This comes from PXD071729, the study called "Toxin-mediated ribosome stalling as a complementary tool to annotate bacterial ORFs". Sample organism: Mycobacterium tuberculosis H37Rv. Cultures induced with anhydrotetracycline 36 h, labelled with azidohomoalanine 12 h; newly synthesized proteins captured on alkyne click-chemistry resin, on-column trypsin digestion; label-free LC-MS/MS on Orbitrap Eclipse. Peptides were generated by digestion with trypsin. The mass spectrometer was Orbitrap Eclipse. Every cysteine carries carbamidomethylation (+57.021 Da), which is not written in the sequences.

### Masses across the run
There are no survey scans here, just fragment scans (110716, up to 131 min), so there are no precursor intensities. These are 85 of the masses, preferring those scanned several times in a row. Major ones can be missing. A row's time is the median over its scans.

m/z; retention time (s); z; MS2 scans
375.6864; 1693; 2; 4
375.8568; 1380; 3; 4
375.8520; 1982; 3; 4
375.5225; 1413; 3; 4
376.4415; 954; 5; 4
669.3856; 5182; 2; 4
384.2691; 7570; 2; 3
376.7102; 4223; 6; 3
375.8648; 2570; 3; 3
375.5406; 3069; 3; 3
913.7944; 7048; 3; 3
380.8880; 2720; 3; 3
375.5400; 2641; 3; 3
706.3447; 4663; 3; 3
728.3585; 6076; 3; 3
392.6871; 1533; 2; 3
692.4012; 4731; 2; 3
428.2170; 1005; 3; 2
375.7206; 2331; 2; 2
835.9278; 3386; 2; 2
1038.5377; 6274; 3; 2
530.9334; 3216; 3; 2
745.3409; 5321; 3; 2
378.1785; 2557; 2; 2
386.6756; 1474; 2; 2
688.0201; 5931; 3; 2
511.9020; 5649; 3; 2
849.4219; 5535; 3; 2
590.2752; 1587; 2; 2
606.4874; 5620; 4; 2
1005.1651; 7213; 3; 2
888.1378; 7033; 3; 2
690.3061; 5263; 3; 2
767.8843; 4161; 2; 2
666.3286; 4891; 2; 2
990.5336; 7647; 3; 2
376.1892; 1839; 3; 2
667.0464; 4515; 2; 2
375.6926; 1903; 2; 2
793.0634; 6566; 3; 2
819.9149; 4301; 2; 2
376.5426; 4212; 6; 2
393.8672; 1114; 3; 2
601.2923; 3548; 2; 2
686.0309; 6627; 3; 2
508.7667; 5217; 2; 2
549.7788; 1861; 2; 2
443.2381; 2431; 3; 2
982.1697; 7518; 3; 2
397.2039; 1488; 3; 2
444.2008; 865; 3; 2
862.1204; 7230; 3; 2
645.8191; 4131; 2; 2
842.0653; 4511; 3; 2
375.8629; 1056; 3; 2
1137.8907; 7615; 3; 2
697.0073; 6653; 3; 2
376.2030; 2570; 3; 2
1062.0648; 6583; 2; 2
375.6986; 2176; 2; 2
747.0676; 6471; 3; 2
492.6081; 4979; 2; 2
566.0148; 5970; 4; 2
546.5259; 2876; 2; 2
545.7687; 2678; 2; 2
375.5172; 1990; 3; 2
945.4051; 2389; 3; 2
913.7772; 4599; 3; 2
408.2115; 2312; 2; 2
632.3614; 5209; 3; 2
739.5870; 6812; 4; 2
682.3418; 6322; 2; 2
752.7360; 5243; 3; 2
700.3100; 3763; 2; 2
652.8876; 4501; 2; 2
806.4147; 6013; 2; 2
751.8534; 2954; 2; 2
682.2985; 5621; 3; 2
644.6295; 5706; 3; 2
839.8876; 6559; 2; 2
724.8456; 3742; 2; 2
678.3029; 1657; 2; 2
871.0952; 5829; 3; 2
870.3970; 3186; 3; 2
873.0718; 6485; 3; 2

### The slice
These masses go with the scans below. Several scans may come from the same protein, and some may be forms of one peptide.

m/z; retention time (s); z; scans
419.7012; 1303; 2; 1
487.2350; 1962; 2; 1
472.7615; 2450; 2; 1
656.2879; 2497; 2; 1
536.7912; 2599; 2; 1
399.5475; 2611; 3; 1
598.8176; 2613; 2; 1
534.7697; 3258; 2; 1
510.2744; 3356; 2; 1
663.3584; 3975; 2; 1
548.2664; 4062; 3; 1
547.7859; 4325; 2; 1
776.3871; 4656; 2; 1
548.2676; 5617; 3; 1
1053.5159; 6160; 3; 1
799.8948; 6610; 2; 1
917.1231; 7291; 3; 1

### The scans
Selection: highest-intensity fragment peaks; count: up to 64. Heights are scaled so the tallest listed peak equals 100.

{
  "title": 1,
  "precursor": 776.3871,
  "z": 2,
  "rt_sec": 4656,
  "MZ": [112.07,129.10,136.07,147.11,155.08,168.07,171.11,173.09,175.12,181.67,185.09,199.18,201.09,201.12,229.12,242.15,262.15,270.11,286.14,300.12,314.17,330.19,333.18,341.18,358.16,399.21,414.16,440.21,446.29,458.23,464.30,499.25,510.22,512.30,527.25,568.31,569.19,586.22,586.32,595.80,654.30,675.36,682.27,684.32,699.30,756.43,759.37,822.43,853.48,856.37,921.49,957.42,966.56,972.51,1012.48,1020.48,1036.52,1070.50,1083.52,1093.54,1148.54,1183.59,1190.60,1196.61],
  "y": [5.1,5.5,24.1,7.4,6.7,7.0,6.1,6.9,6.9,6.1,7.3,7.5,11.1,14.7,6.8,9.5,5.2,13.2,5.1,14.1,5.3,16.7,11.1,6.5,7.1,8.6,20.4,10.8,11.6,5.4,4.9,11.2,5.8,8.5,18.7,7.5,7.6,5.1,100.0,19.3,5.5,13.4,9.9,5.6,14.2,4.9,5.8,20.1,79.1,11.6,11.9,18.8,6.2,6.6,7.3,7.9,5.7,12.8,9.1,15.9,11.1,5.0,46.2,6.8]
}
Best candidate: GDPSDNLPGIPGVGEK
Certainty: probable
Assignments: y1-H2O 129.10; y1 147.11; b3 270.11; VGE internal 286.14; DPS internal 300.12; y3 333.18; PSDN internal 414.16; DNLP internal 440.21; PSDNL internal 527.25; y6-H2O 568.31; b6-NH3 569.19; b6 586.22; y6 586.32; b7-NH3 682.27; b7 699.30; y8 756.43; y9 853.48; y10 966.56

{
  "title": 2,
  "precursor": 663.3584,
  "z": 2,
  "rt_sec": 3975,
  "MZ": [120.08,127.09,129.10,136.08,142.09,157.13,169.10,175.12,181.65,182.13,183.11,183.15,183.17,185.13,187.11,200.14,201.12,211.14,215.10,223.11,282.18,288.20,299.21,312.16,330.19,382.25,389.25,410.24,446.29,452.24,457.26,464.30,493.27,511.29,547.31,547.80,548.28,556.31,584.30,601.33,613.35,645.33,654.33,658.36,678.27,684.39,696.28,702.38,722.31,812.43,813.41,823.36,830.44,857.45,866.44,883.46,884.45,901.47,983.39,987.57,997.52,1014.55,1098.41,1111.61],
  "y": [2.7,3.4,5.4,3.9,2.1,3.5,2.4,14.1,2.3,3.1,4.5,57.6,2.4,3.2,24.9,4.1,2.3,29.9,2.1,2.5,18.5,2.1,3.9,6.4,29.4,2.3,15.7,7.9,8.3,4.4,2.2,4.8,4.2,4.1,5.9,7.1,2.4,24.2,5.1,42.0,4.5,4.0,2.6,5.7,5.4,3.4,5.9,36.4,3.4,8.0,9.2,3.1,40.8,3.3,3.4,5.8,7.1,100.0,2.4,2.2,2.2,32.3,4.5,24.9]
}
Best candidate: DVPLAQTPDTLR
Certainty: confident
Assignments: LA-CO internal 157.13; y1 175.12; PL-CO internal 183.15; LA internal 185.13; a2 187.11; PL internal 211.14; b2 215.10; PLA internal 282.18; y2 288.20; b3 312.16; y3 389.25; PLAQ internal 410.24; PLAQT internal 511.29; y10-H2O++ 547.31; y10-H2O++ isotope 547.80; y10++ 556.31; y5-NH3 584.30; y5 601.33; y6 702.38; y7-H2O 812.43; y7-NH3 813.41; y7 830.44; y8-H2O 883.46; y8-NH3 884.45; y8 901.47; y9 1014.55; y10 1111.61

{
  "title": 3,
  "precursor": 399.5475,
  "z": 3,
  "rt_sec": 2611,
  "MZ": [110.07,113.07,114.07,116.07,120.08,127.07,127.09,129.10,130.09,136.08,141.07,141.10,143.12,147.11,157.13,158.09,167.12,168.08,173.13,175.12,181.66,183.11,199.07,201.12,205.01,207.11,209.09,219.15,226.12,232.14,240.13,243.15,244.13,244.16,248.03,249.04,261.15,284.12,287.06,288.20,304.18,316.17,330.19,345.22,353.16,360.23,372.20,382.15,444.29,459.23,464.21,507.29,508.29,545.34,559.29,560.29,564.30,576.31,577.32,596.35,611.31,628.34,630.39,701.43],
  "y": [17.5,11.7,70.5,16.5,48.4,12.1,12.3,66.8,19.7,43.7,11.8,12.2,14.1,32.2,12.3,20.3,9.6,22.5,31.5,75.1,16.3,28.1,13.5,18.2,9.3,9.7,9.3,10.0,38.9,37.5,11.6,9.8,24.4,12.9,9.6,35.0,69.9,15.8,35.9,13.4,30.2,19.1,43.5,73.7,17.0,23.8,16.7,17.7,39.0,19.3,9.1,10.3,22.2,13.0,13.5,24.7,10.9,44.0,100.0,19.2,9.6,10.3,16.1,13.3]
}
Best candidate: KDGYTSTVLGR
Certainty: confident
Assignments: immonium Y 136.08; y1-NH3 158.09; y1 175.12; b2-H2O 226.12; y2 232.14; b2 244.13; b3-NH3 284.12; y3 345.22; y4 444.29; b4 464.21; y5 545.34

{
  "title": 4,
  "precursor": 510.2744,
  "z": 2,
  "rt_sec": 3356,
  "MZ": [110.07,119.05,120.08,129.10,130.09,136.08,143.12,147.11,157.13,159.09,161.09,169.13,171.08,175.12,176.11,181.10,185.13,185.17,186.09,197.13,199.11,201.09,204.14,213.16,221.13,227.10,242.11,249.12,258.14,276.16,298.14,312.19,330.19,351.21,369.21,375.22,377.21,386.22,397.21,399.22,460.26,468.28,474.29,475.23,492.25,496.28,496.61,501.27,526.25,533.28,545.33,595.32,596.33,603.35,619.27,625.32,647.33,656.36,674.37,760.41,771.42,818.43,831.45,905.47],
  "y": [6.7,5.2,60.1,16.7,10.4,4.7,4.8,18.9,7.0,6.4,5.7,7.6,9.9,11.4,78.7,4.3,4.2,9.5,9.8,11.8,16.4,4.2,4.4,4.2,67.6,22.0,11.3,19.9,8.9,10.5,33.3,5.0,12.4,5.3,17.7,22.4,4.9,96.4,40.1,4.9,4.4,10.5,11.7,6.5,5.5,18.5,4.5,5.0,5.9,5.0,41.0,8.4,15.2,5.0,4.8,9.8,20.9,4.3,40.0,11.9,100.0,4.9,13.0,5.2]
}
Best candidate: FTPEAVVEK
Certainty: confident
Assignments: immonium F 120.08; y1-H2O 129.10; y1-NH3 130.09; y1 147.11; TP-H2O internal 181.10; TP internal 199.11; EA internal 201.09; a2 221.13; PE internal 227.10; b2 249.12; y2-H2O 258.14; y2 276.16; PEA internal 298.14; y3 375.22; y7-H2O++ 377.21; y7++ 386.22; PEAV internal 397.21; EAVV internal 399.22; y4 474.29; PEAVV internal 496.28; precursor-H2O++ 501.27; y5 545.33; PEAVVE internal 625.32; y6-H2O 656.36; y6 674.37; y7 771.42
Further peaks fit a co-eluting peptide: TSALNATWR (2+, m/z 510.27): y1 175.12; y4 533.28; y5 647.33; y6 760.41; y7 831.45

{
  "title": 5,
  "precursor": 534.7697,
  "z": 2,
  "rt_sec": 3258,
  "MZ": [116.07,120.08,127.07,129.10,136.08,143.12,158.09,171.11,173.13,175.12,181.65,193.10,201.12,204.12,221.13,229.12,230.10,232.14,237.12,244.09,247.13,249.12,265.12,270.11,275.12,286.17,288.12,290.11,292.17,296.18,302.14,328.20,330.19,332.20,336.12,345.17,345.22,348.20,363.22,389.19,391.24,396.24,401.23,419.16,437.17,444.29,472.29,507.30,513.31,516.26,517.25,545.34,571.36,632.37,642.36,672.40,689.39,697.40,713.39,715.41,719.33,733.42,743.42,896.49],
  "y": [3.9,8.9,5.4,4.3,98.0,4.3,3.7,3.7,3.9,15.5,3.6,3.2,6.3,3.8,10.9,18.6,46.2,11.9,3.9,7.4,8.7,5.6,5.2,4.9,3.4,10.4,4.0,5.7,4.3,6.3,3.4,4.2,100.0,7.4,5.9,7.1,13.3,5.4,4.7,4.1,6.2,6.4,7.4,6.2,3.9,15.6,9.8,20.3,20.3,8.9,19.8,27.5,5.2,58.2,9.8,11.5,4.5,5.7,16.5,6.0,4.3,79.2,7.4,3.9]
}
Against scan 3, the neutral mass is about 128.10 Da lighter. Recurring here: that scan's y1, y2, y3, y4 and y5. Moved by the same mass: that scan's b4 to 336.12 (b3 here).
Best candidate: DGYTSTVLGR
Certainty: confident
Assignments: immonium Y 136.08; LG-CO internal 143.12; y1-NH3 158.09; LG internal 171.11; TV-CO internal 173.13; y1 175.12; TV internal 201.12; y2 232.14; YT-CO internal 237.12; YT internal 265.12; y3-NH3 328.20; b3 336.12; y3 345.22; b4-H2O 419.16; b4 437.17; y4 444.29; y5 545.34; y6 632.37; y7-H2O 715.41; y7 733.42; y8 896.49

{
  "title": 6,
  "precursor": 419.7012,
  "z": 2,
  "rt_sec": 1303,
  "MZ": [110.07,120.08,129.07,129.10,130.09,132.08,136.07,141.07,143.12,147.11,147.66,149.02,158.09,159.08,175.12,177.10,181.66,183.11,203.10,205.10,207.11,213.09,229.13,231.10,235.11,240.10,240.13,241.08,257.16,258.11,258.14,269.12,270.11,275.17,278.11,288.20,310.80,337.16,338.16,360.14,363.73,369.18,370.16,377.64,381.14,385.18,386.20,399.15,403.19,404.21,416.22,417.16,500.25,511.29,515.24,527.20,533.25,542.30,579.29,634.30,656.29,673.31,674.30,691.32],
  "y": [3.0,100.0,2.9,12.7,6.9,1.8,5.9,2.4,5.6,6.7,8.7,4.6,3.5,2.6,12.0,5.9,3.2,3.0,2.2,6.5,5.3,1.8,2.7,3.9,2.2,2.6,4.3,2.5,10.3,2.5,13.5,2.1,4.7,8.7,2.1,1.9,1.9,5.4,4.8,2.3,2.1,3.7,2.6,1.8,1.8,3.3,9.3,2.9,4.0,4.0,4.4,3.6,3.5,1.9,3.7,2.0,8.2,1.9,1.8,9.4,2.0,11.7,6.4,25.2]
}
Best candidate: FGTEEQK
Certainty: confident
Assignments: immonium F 120.08; y1-H2O 129.10; y1-NH3 130.09; GT-H2O internal 141.07; y1 147.11; GT internal 159.08; a2 177.10; TE-CO internal 203.10; b2 205.10; TE-H2O internal 213.09; TE internal 231.10; EQ-H2O internal 240.10; y2-H2O 257.16; EQ internal 258.11; y2-NH3 258.14; y2 275.17; y6-H2O++ 337.16; TEE internal 360.14; y3-H2O 386.20; y3 404.21; y4-H2O 515.24; y4 533.25; y5 634.30; y6-H2O 673.31; y6 691.32

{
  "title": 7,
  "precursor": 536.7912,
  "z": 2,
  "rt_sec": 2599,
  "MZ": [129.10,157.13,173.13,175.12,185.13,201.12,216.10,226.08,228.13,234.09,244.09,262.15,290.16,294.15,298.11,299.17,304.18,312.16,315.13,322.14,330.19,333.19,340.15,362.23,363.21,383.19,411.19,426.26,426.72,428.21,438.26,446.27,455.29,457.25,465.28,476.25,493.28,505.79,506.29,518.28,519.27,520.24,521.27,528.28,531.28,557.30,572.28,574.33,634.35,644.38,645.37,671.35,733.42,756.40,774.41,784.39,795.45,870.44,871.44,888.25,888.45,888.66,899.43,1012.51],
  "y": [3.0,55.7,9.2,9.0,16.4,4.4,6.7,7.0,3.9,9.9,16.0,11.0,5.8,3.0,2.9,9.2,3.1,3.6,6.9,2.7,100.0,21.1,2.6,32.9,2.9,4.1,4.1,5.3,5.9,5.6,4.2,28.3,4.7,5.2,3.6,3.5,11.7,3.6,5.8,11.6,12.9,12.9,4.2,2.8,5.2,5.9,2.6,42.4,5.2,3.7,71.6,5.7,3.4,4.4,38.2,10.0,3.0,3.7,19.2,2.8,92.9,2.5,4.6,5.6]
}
Best candidate: ALNEAQLASR
Certainty: confident
Assignments: a2 157.13; y1 175.12; b2 185.13; NE-CO internal 216.10; NE-H2O internal 226.08; LN internal 228.13; NE internal 244.09; y2 262.15; b3 299.17; NEA internal 315.13; y3 333.19; b4-NH3 411.19; b4 428.21; y4 446.27; precursor-NH3++ 528.28; y5-NH3 557.30; y5 574.33; y6 645.37; y7-H2O 756.40; y7 774.41; y8-H2O 870.44; y8 888.45

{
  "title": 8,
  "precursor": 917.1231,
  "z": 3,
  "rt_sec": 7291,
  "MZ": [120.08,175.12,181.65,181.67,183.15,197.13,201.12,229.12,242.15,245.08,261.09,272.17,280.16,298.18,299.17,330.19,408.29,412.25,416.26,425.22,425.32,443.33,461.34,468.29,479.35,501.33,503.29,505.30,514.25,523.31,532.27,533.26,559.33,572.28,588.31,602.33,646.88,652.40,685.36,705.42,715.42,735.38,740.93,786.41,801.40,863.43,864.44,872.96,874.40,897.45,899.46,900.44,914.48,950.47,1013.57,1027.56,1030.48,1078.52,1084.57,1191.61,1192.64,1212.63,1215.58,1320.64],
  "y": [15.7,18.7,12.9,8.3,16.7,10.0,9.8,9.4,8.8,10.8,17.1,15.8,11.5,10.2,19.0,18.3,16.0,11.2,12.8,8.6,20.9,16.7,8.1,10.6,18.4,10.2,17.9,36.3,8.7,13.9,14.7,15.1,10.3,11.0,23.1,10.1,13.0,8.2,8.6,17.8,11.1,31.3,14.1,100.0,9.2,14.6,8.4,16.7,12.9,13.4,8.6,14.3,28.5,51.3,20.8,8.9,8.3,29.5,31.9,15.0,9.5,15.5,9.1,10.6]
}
Best candidate: MESAGIAVDLPMLTELQSQFGDQIR
Certainty: confident
Assignments: immonium F 120.08; y1 175.12; AGI internal 242.15; b2 261.09; y3 416.26; y5 588.31; PMLTEL internal 685.36; y6 735.38; y7 863.43; b9 874.40; y8 950.47; y9 1078.52; y10 1191.61; b12 1215.58; y11 1320.64
Further peaks fit a co-eluting peptide: VAQIFGVQAVPTVVALAAGQPISSFQGLQPADQLSR (4+, m/z 916.75): b3 299.17; b4 412.25; y4 503.29; b5 559.33; b7 715.42; y7 786.41; b10 1013.57; y9 1027.56; y10 1084.57; y11 1212.63

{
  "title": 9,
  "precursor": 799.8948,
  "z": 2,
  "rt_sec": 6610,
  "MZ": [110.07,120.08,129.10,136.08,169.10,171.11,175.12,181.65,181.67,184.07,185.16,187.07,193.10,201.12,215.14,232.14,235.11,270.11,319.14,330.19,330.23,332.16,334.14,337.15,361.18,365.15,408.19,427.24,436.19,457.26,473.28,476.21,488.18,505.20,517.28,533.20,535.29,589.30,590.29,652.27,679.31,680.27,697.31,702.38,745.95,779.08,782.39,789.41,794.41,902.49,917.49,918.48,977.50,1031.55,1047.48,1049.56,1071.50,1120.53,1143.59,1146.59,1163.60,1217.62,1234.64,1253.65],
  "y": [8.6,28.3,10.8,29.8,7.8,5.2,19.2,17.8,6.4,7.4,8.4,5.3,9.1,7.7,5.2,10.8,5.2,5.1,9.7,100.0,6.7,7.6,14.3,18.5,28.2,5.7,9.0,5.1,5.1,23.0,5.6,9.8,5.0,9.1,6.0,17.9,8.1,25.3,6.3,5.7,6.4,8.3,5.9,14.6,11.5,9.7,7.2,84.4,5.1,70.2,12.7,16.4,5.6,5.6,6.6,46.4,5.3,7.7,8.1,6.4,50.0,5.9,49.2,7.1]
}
Best candidate: GSGYANFLSILDEGR
Certainty: confident
Assignments: immonium F 120.08; immonium Y 136.08; y1 175.12; b3-H2O 184.07; EG internal 187.07; LS internal 201.12; y2 232.14; YA internal 235.11; a4 337.15; y3 361.18; b4 365.15; a5 408.19; b5 436.19; y4 476.21; b6-NH3 533.20; y5 589.30; b7-NH3 680.27; y6 702.38; y7 789.41; y8 902.49; y9-H2O 1031.55; y9 1049.56; y10-NH3 1146.59; y10 1163.60; y11-NH3 1217.62; y11 1234.64

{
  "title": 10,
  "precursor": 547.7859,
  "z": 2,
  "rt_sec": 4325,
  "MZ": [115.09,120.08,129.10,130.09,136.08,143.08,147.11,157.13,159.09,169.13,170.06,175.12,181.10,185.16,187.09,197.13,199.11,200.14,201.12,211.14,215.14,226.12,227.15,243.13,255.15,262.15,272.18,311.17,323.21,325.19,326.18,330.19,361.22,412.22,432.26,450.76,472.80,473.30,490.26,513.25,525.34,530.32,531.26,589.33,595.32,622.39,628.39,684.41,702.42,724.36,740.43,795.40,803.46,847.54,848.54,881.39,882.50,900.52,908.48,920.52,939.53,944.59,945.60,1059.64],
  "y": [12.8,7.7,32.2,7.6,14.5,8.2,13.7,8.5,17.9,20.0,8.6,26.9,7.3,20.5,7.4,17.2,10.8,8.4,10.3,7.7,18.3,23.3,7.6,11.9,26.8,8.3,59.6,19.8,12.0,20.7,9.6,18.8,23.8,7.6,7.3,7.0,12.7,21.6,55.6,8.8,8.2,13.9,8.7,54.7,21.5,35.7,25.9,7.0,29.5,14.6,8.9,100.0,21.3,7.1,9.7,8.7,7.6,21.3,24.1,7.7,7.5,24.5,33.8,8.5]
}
Best candidate: WIAEYGSLR
Certainty: confident
Assignments: immonium Y 136.08; immonium W 159.09; y1 175.12; a2 272.18; y4 432.26; y5 595.32; y6 724.36; y7 795.40; y8 908.48
Further peaks fit a co-eluting peptide: AALEPVNPPKPPPAIK (3+, m/z 546.99): b2 143.08; y1 147.11; y5 525.34; y6 622.39; y8 847.54; y9 944.59

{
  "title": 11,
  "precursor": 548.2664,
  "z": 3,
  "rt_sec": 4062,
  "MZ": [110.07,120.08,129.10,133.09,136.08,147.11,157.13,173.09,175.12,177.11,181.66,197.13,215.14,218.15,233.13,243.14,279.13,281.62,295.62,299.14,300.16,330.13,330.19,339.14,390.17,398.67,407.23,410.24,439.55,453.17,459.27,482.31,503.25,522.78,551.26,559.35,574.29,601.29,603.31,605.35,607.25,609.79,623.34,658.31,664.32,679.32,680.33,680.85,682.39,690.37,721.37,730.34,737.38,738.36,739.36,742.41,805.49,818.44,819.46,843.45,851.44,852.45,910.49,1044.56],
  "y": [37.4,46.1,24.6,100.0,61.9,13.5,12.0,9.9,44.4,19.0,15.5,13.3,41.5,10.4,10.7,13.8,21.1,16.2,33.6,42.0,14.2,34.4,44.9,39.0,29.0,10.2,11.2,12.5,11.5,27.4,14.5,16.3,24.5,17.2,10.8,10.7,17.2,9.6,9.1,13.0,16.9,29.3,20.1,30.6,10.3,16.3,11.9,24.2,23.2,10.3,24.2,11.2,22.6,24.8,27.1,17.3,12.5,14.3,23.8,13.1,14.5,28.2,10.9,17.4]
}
Best candidate: HDAEHSFPYEIVAK
Certainty: confident
Assignments: immonium H 110.07; immonium F 120.08; y1-H2O 129.10; immonium Y 136.08; y1 147.11; y2 218.15; b5++ 295.62; b6-H2O++ 330.13; b6++ 339.14; PYE internal 390.17; y7++ 410.24; b4 453.17; PYEI internal 503.25; y5 559.35; b10++ 607.25; y7 819.46

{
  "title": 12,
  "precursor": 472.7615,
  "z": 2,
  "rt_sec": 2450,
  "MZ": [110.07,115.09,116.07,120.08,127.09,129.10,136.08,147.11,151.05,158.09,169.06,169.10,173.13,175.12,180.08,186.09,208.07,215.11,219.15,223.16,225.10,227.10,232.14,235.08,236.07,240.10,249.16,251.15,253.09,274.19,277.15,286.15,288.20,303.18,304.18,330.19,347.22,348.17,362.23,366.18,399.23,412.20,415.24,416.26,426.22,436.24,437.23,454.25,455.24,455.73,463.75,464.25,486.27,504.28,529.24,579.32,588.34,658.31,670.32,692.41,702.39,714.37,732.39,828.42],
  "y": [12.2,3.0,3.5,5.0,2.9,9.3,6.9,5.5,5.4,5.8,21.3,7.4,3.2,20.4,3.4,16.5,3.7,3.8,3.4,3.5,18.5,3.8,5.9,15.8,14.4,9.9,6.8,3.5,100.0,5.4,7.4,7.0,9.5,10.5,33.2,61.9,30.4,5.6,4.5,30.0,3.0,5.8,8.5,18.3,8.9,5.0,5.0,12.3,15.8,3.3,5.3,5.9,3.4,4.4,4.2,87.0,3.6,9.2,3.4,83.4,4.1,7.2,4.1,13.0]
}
Best candidate: (ac)-LGGSALTAGR
Certainty: likely
Could also be: (ac)-LGGSATLAGR (unlikely)
Assignments, taking the likeliest candidate: y1-NH3 158.09; y1 175.12; y2-NH3 215.11; y2 232.14; y3-NH3 286.15; y3 303.18; precursor-NH3++ 464.25

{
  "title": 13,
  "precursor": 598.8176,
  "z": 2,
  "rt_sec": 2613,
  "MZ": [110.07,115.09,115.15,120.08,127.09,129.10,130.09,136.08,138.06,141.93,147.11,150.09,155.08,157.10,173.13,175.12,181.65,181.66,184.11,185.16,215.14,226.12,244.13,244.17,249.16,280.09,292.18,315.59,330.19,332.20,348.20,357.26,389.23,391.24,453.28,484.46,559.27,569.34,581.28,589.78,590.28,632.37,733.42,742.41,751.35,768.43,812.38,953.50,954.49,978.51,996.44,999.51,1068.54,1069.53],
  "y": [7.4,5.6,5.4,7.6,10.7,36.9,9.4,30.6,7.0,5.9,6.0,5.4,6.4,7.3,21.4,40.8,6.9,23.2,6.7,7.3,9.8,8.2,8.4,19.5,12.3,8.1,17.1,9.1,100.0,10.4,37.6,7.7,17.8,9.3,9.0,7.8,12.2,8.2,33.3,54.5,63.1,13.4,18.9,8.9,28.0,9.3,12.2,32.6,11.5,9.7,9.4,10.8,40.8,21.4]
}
Relative to scan 5, the neutral mass is about 128.10 Da heavier. Shared peaks include that scan's y1, y6 and y7.
Best candidate: KDGYTSTVLGR
Certainty: confident
Assignments: immonium Y 136.08; y1 175.12; b2-H2O 226.12; b2 244.13; y6 632.37; y7 733.42; y9 953.50; y10 1068.54

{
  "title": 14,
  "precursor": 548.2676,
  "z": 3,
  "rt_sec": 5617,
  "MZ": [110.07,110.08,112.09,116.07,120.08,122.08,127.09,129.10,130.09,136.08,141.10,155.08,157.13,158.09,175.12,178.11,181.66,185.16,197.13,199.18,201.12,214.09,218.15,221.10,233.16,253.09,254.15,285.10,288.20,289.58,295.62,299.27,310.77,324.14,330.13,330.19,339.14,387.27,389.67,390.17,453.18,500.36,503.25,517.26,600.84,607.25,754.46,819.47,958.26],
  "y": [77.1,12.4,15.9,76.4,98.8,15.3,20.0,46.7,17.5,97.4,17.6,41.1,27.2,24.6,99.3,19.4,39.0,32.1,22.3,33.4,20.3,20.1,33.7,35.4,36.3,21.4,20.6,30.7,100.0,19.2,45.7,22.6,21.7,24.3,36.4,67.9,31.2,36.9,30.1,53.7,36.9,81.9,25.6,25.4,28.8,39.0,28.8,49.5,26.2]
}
Same precursor as scan 11, but 26 min later. Recurring here: scan 11's b4, b5++, b6++, b10++, y2 and y7.
Best candidate: HDAEHSFPYEIVAK
Certainty: confident
Assignments: immonium H 110.07; immonium F 120.08; y1-H2O 129.10; y1-NH3 130.09; immonium Y 136.08; y2-NH3 201.12; y2 218.15; b2 253.09; b5++ 295.62; b3 324.14; b6-H2O++ 330.13; b6++ 339.14; PYE internal 390.17; b4 453.18; PYEI internal 503.25; b10++ 607.25; y7 819.47

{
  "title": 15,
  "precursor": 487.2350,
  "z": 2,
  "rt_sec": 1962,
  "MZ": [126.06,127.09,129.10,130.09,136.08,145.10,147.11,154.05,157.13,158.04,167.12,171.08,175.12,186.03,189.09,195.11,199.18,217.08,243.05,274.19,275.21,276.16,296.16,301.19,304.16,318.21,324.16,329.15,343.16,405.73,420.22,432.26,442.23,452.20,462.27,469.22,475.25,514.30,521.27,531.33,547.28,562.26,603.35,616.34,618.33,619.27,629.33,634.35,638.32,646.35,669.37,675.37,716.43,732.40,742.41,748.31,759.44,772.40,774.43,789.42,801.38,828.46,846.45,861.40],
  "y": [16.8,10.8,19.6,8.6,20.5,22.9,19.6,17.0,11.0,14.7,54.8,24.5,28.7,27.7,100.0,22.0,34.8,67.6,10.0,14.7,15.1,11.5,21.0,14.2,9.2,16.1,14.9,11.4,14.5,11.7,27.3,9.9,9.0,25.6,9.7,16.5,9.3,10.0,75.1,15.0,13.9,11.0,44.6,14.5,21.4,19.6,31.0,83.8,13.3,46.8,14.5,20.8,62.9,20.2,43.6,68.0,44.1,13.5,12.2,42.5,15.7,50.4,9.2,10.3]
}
Best candidate: TAYYDAAAK
Certainty: probable
Assignments: y1-H2O 129.10; y1-NH3 130.09; immonium Y 136.08; a2 145.10; y1 147.11; y5 475.25; y6 638.32; y7 801.38

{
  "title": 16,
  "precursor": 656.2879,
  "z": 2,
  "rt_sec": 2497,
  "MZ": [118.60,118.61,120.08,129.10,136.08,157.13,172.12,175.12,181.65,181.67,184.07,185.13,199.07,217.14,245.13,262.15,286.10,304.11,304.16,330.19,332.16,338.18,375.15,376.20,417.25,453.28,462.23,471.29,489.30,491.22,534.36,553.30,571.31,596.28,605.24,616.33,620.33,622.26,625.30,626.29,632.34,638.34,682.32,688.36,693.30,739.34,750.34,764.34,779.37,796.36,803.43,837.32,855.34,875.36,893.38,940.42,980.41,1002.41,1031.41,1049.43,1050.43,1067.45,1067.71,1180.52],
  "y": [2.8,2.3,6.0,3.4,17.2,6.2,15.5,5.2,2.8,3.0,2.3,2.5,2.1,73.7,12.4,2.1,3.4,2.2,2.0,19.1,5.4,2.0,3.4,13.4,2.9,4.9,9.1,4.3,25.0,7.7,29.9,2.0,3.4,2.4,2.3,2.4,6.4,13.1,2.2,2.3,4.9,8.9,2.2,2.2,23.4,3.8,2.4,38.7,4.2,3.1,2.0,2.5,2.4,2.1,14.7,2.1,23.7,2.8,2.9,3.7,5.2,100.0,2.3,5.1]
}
Best candidate: MISSEAAMDNSR
Certainty: confident
Assignments: y1 175.12; a2 217.14; b2 245.13; y2 262.15; SSE-H2O internal 286.10; SSE internal 304.11; b3 332.16; SSEA internal 375.15; y3 376.20; y4 491.22; y5-NH3 605.24; y5 622.26; y6 693.30; y7 764.34; y8-H2O 875.36; y8 893.38; y9 980.41; y10-H2O 1049.43; b10 1050.43; y10 1067.45; y11 1180.52

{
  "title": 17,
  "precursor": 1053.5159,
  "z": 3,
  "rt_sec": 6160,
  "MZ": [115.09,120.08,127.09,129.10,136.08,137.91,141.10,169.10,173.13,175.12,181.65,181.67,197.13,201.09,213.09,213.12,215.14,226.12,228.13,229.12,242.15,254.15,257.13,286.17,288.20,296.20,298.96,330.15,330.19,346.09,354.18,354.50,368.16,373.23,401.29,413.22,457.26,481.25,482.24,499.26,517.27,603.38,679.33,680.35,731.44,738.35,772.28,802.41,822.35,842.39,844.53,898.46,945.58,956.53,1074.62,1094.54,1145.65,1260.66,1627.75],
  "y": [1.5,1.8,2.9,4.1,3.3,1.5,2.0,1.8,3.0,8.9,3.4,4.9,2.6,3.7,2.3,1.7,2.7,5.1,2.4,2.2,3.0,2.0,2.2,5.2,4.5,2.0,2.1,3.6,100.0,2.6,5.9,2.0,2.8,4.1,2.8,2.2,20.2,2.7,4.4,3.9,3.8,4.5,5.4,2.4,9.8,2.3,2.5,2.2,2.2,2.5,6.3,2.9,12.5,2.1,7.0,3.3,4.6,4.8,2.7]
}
Best candidate: AETPQQQQLSLLDDDDTDAETIQTTILR
Certainty: probable
Assignments: y1 175.12; b2 201.09; y2 288.20; DDD internal 346.09; PQQ internal 354.18; y3 401.29; PQQQ internal 482.24; y5 603.38; y6 731.44; y7 844.53; y8 945.58; y9 1074.62; y10 1145.65

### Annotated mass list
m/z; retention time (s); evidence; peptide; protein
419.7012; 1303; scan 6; FGTEEQK; fadE19
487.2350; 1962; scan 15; TAYYDAAAK; fadE19
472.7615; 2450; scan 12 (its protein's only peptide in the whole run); (ac)-LGGSALTAGR (uncertain); Uncharacterized protein (A0A655J723), if the peptide is right (rests on one peptide)
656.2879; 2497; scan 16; MISSEAAMDNSR; fadE19
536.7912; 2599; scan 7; ALNEAQLASR; polA
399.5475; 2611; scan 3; KDGYTSTVLGR; polA
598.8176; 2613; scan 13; KDGYTSTVLGR; polA
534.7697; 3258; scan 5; DGYTSTVLGR; polA
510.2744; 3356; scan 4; FTPEAVVEK; polA
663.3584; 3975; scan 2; DVPLAQTPDTLR; polA
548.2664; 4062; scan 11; HDAEHSFPYEIVAK; fadE19
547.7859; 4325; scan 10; WIAEYGSLR; polA
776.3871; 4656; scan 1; GDPSDNLPGIPGVGEK; polA
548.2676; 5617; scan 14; HDAEHSFPYEIVAK; fadE19
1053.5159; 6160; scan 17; AETPQQQQLSLLDDDDTDAETIQTTILR; polA
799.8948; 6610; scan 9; GSGYANFLSILDEGR; fadE19
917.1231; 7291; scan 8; MESAGIAVDLPMLTELQSQFGDQIR; polA

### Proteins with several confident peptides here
- Scans 1, 2, 3, 4, 5, 7, 8, 10, 13 and 17: 9 peptides of DNA polymerase I (polA, P9WNU5). These scans cover residues 174-182, 198-213, 218-226, 262-273, 450-477, 515-539, 786-796 and 841-850 of its 904 residues.
- Scans 6, 9, 11, 14, 15 and 16: 5 peptides of Possible acyl-CoA dehydrogenase FadE19 (MMGC) (fadE19, I6Y0W5). These scans cover residues 39-52, 109-115, 243-257, 311-319 and 335-346 of its 394 residues.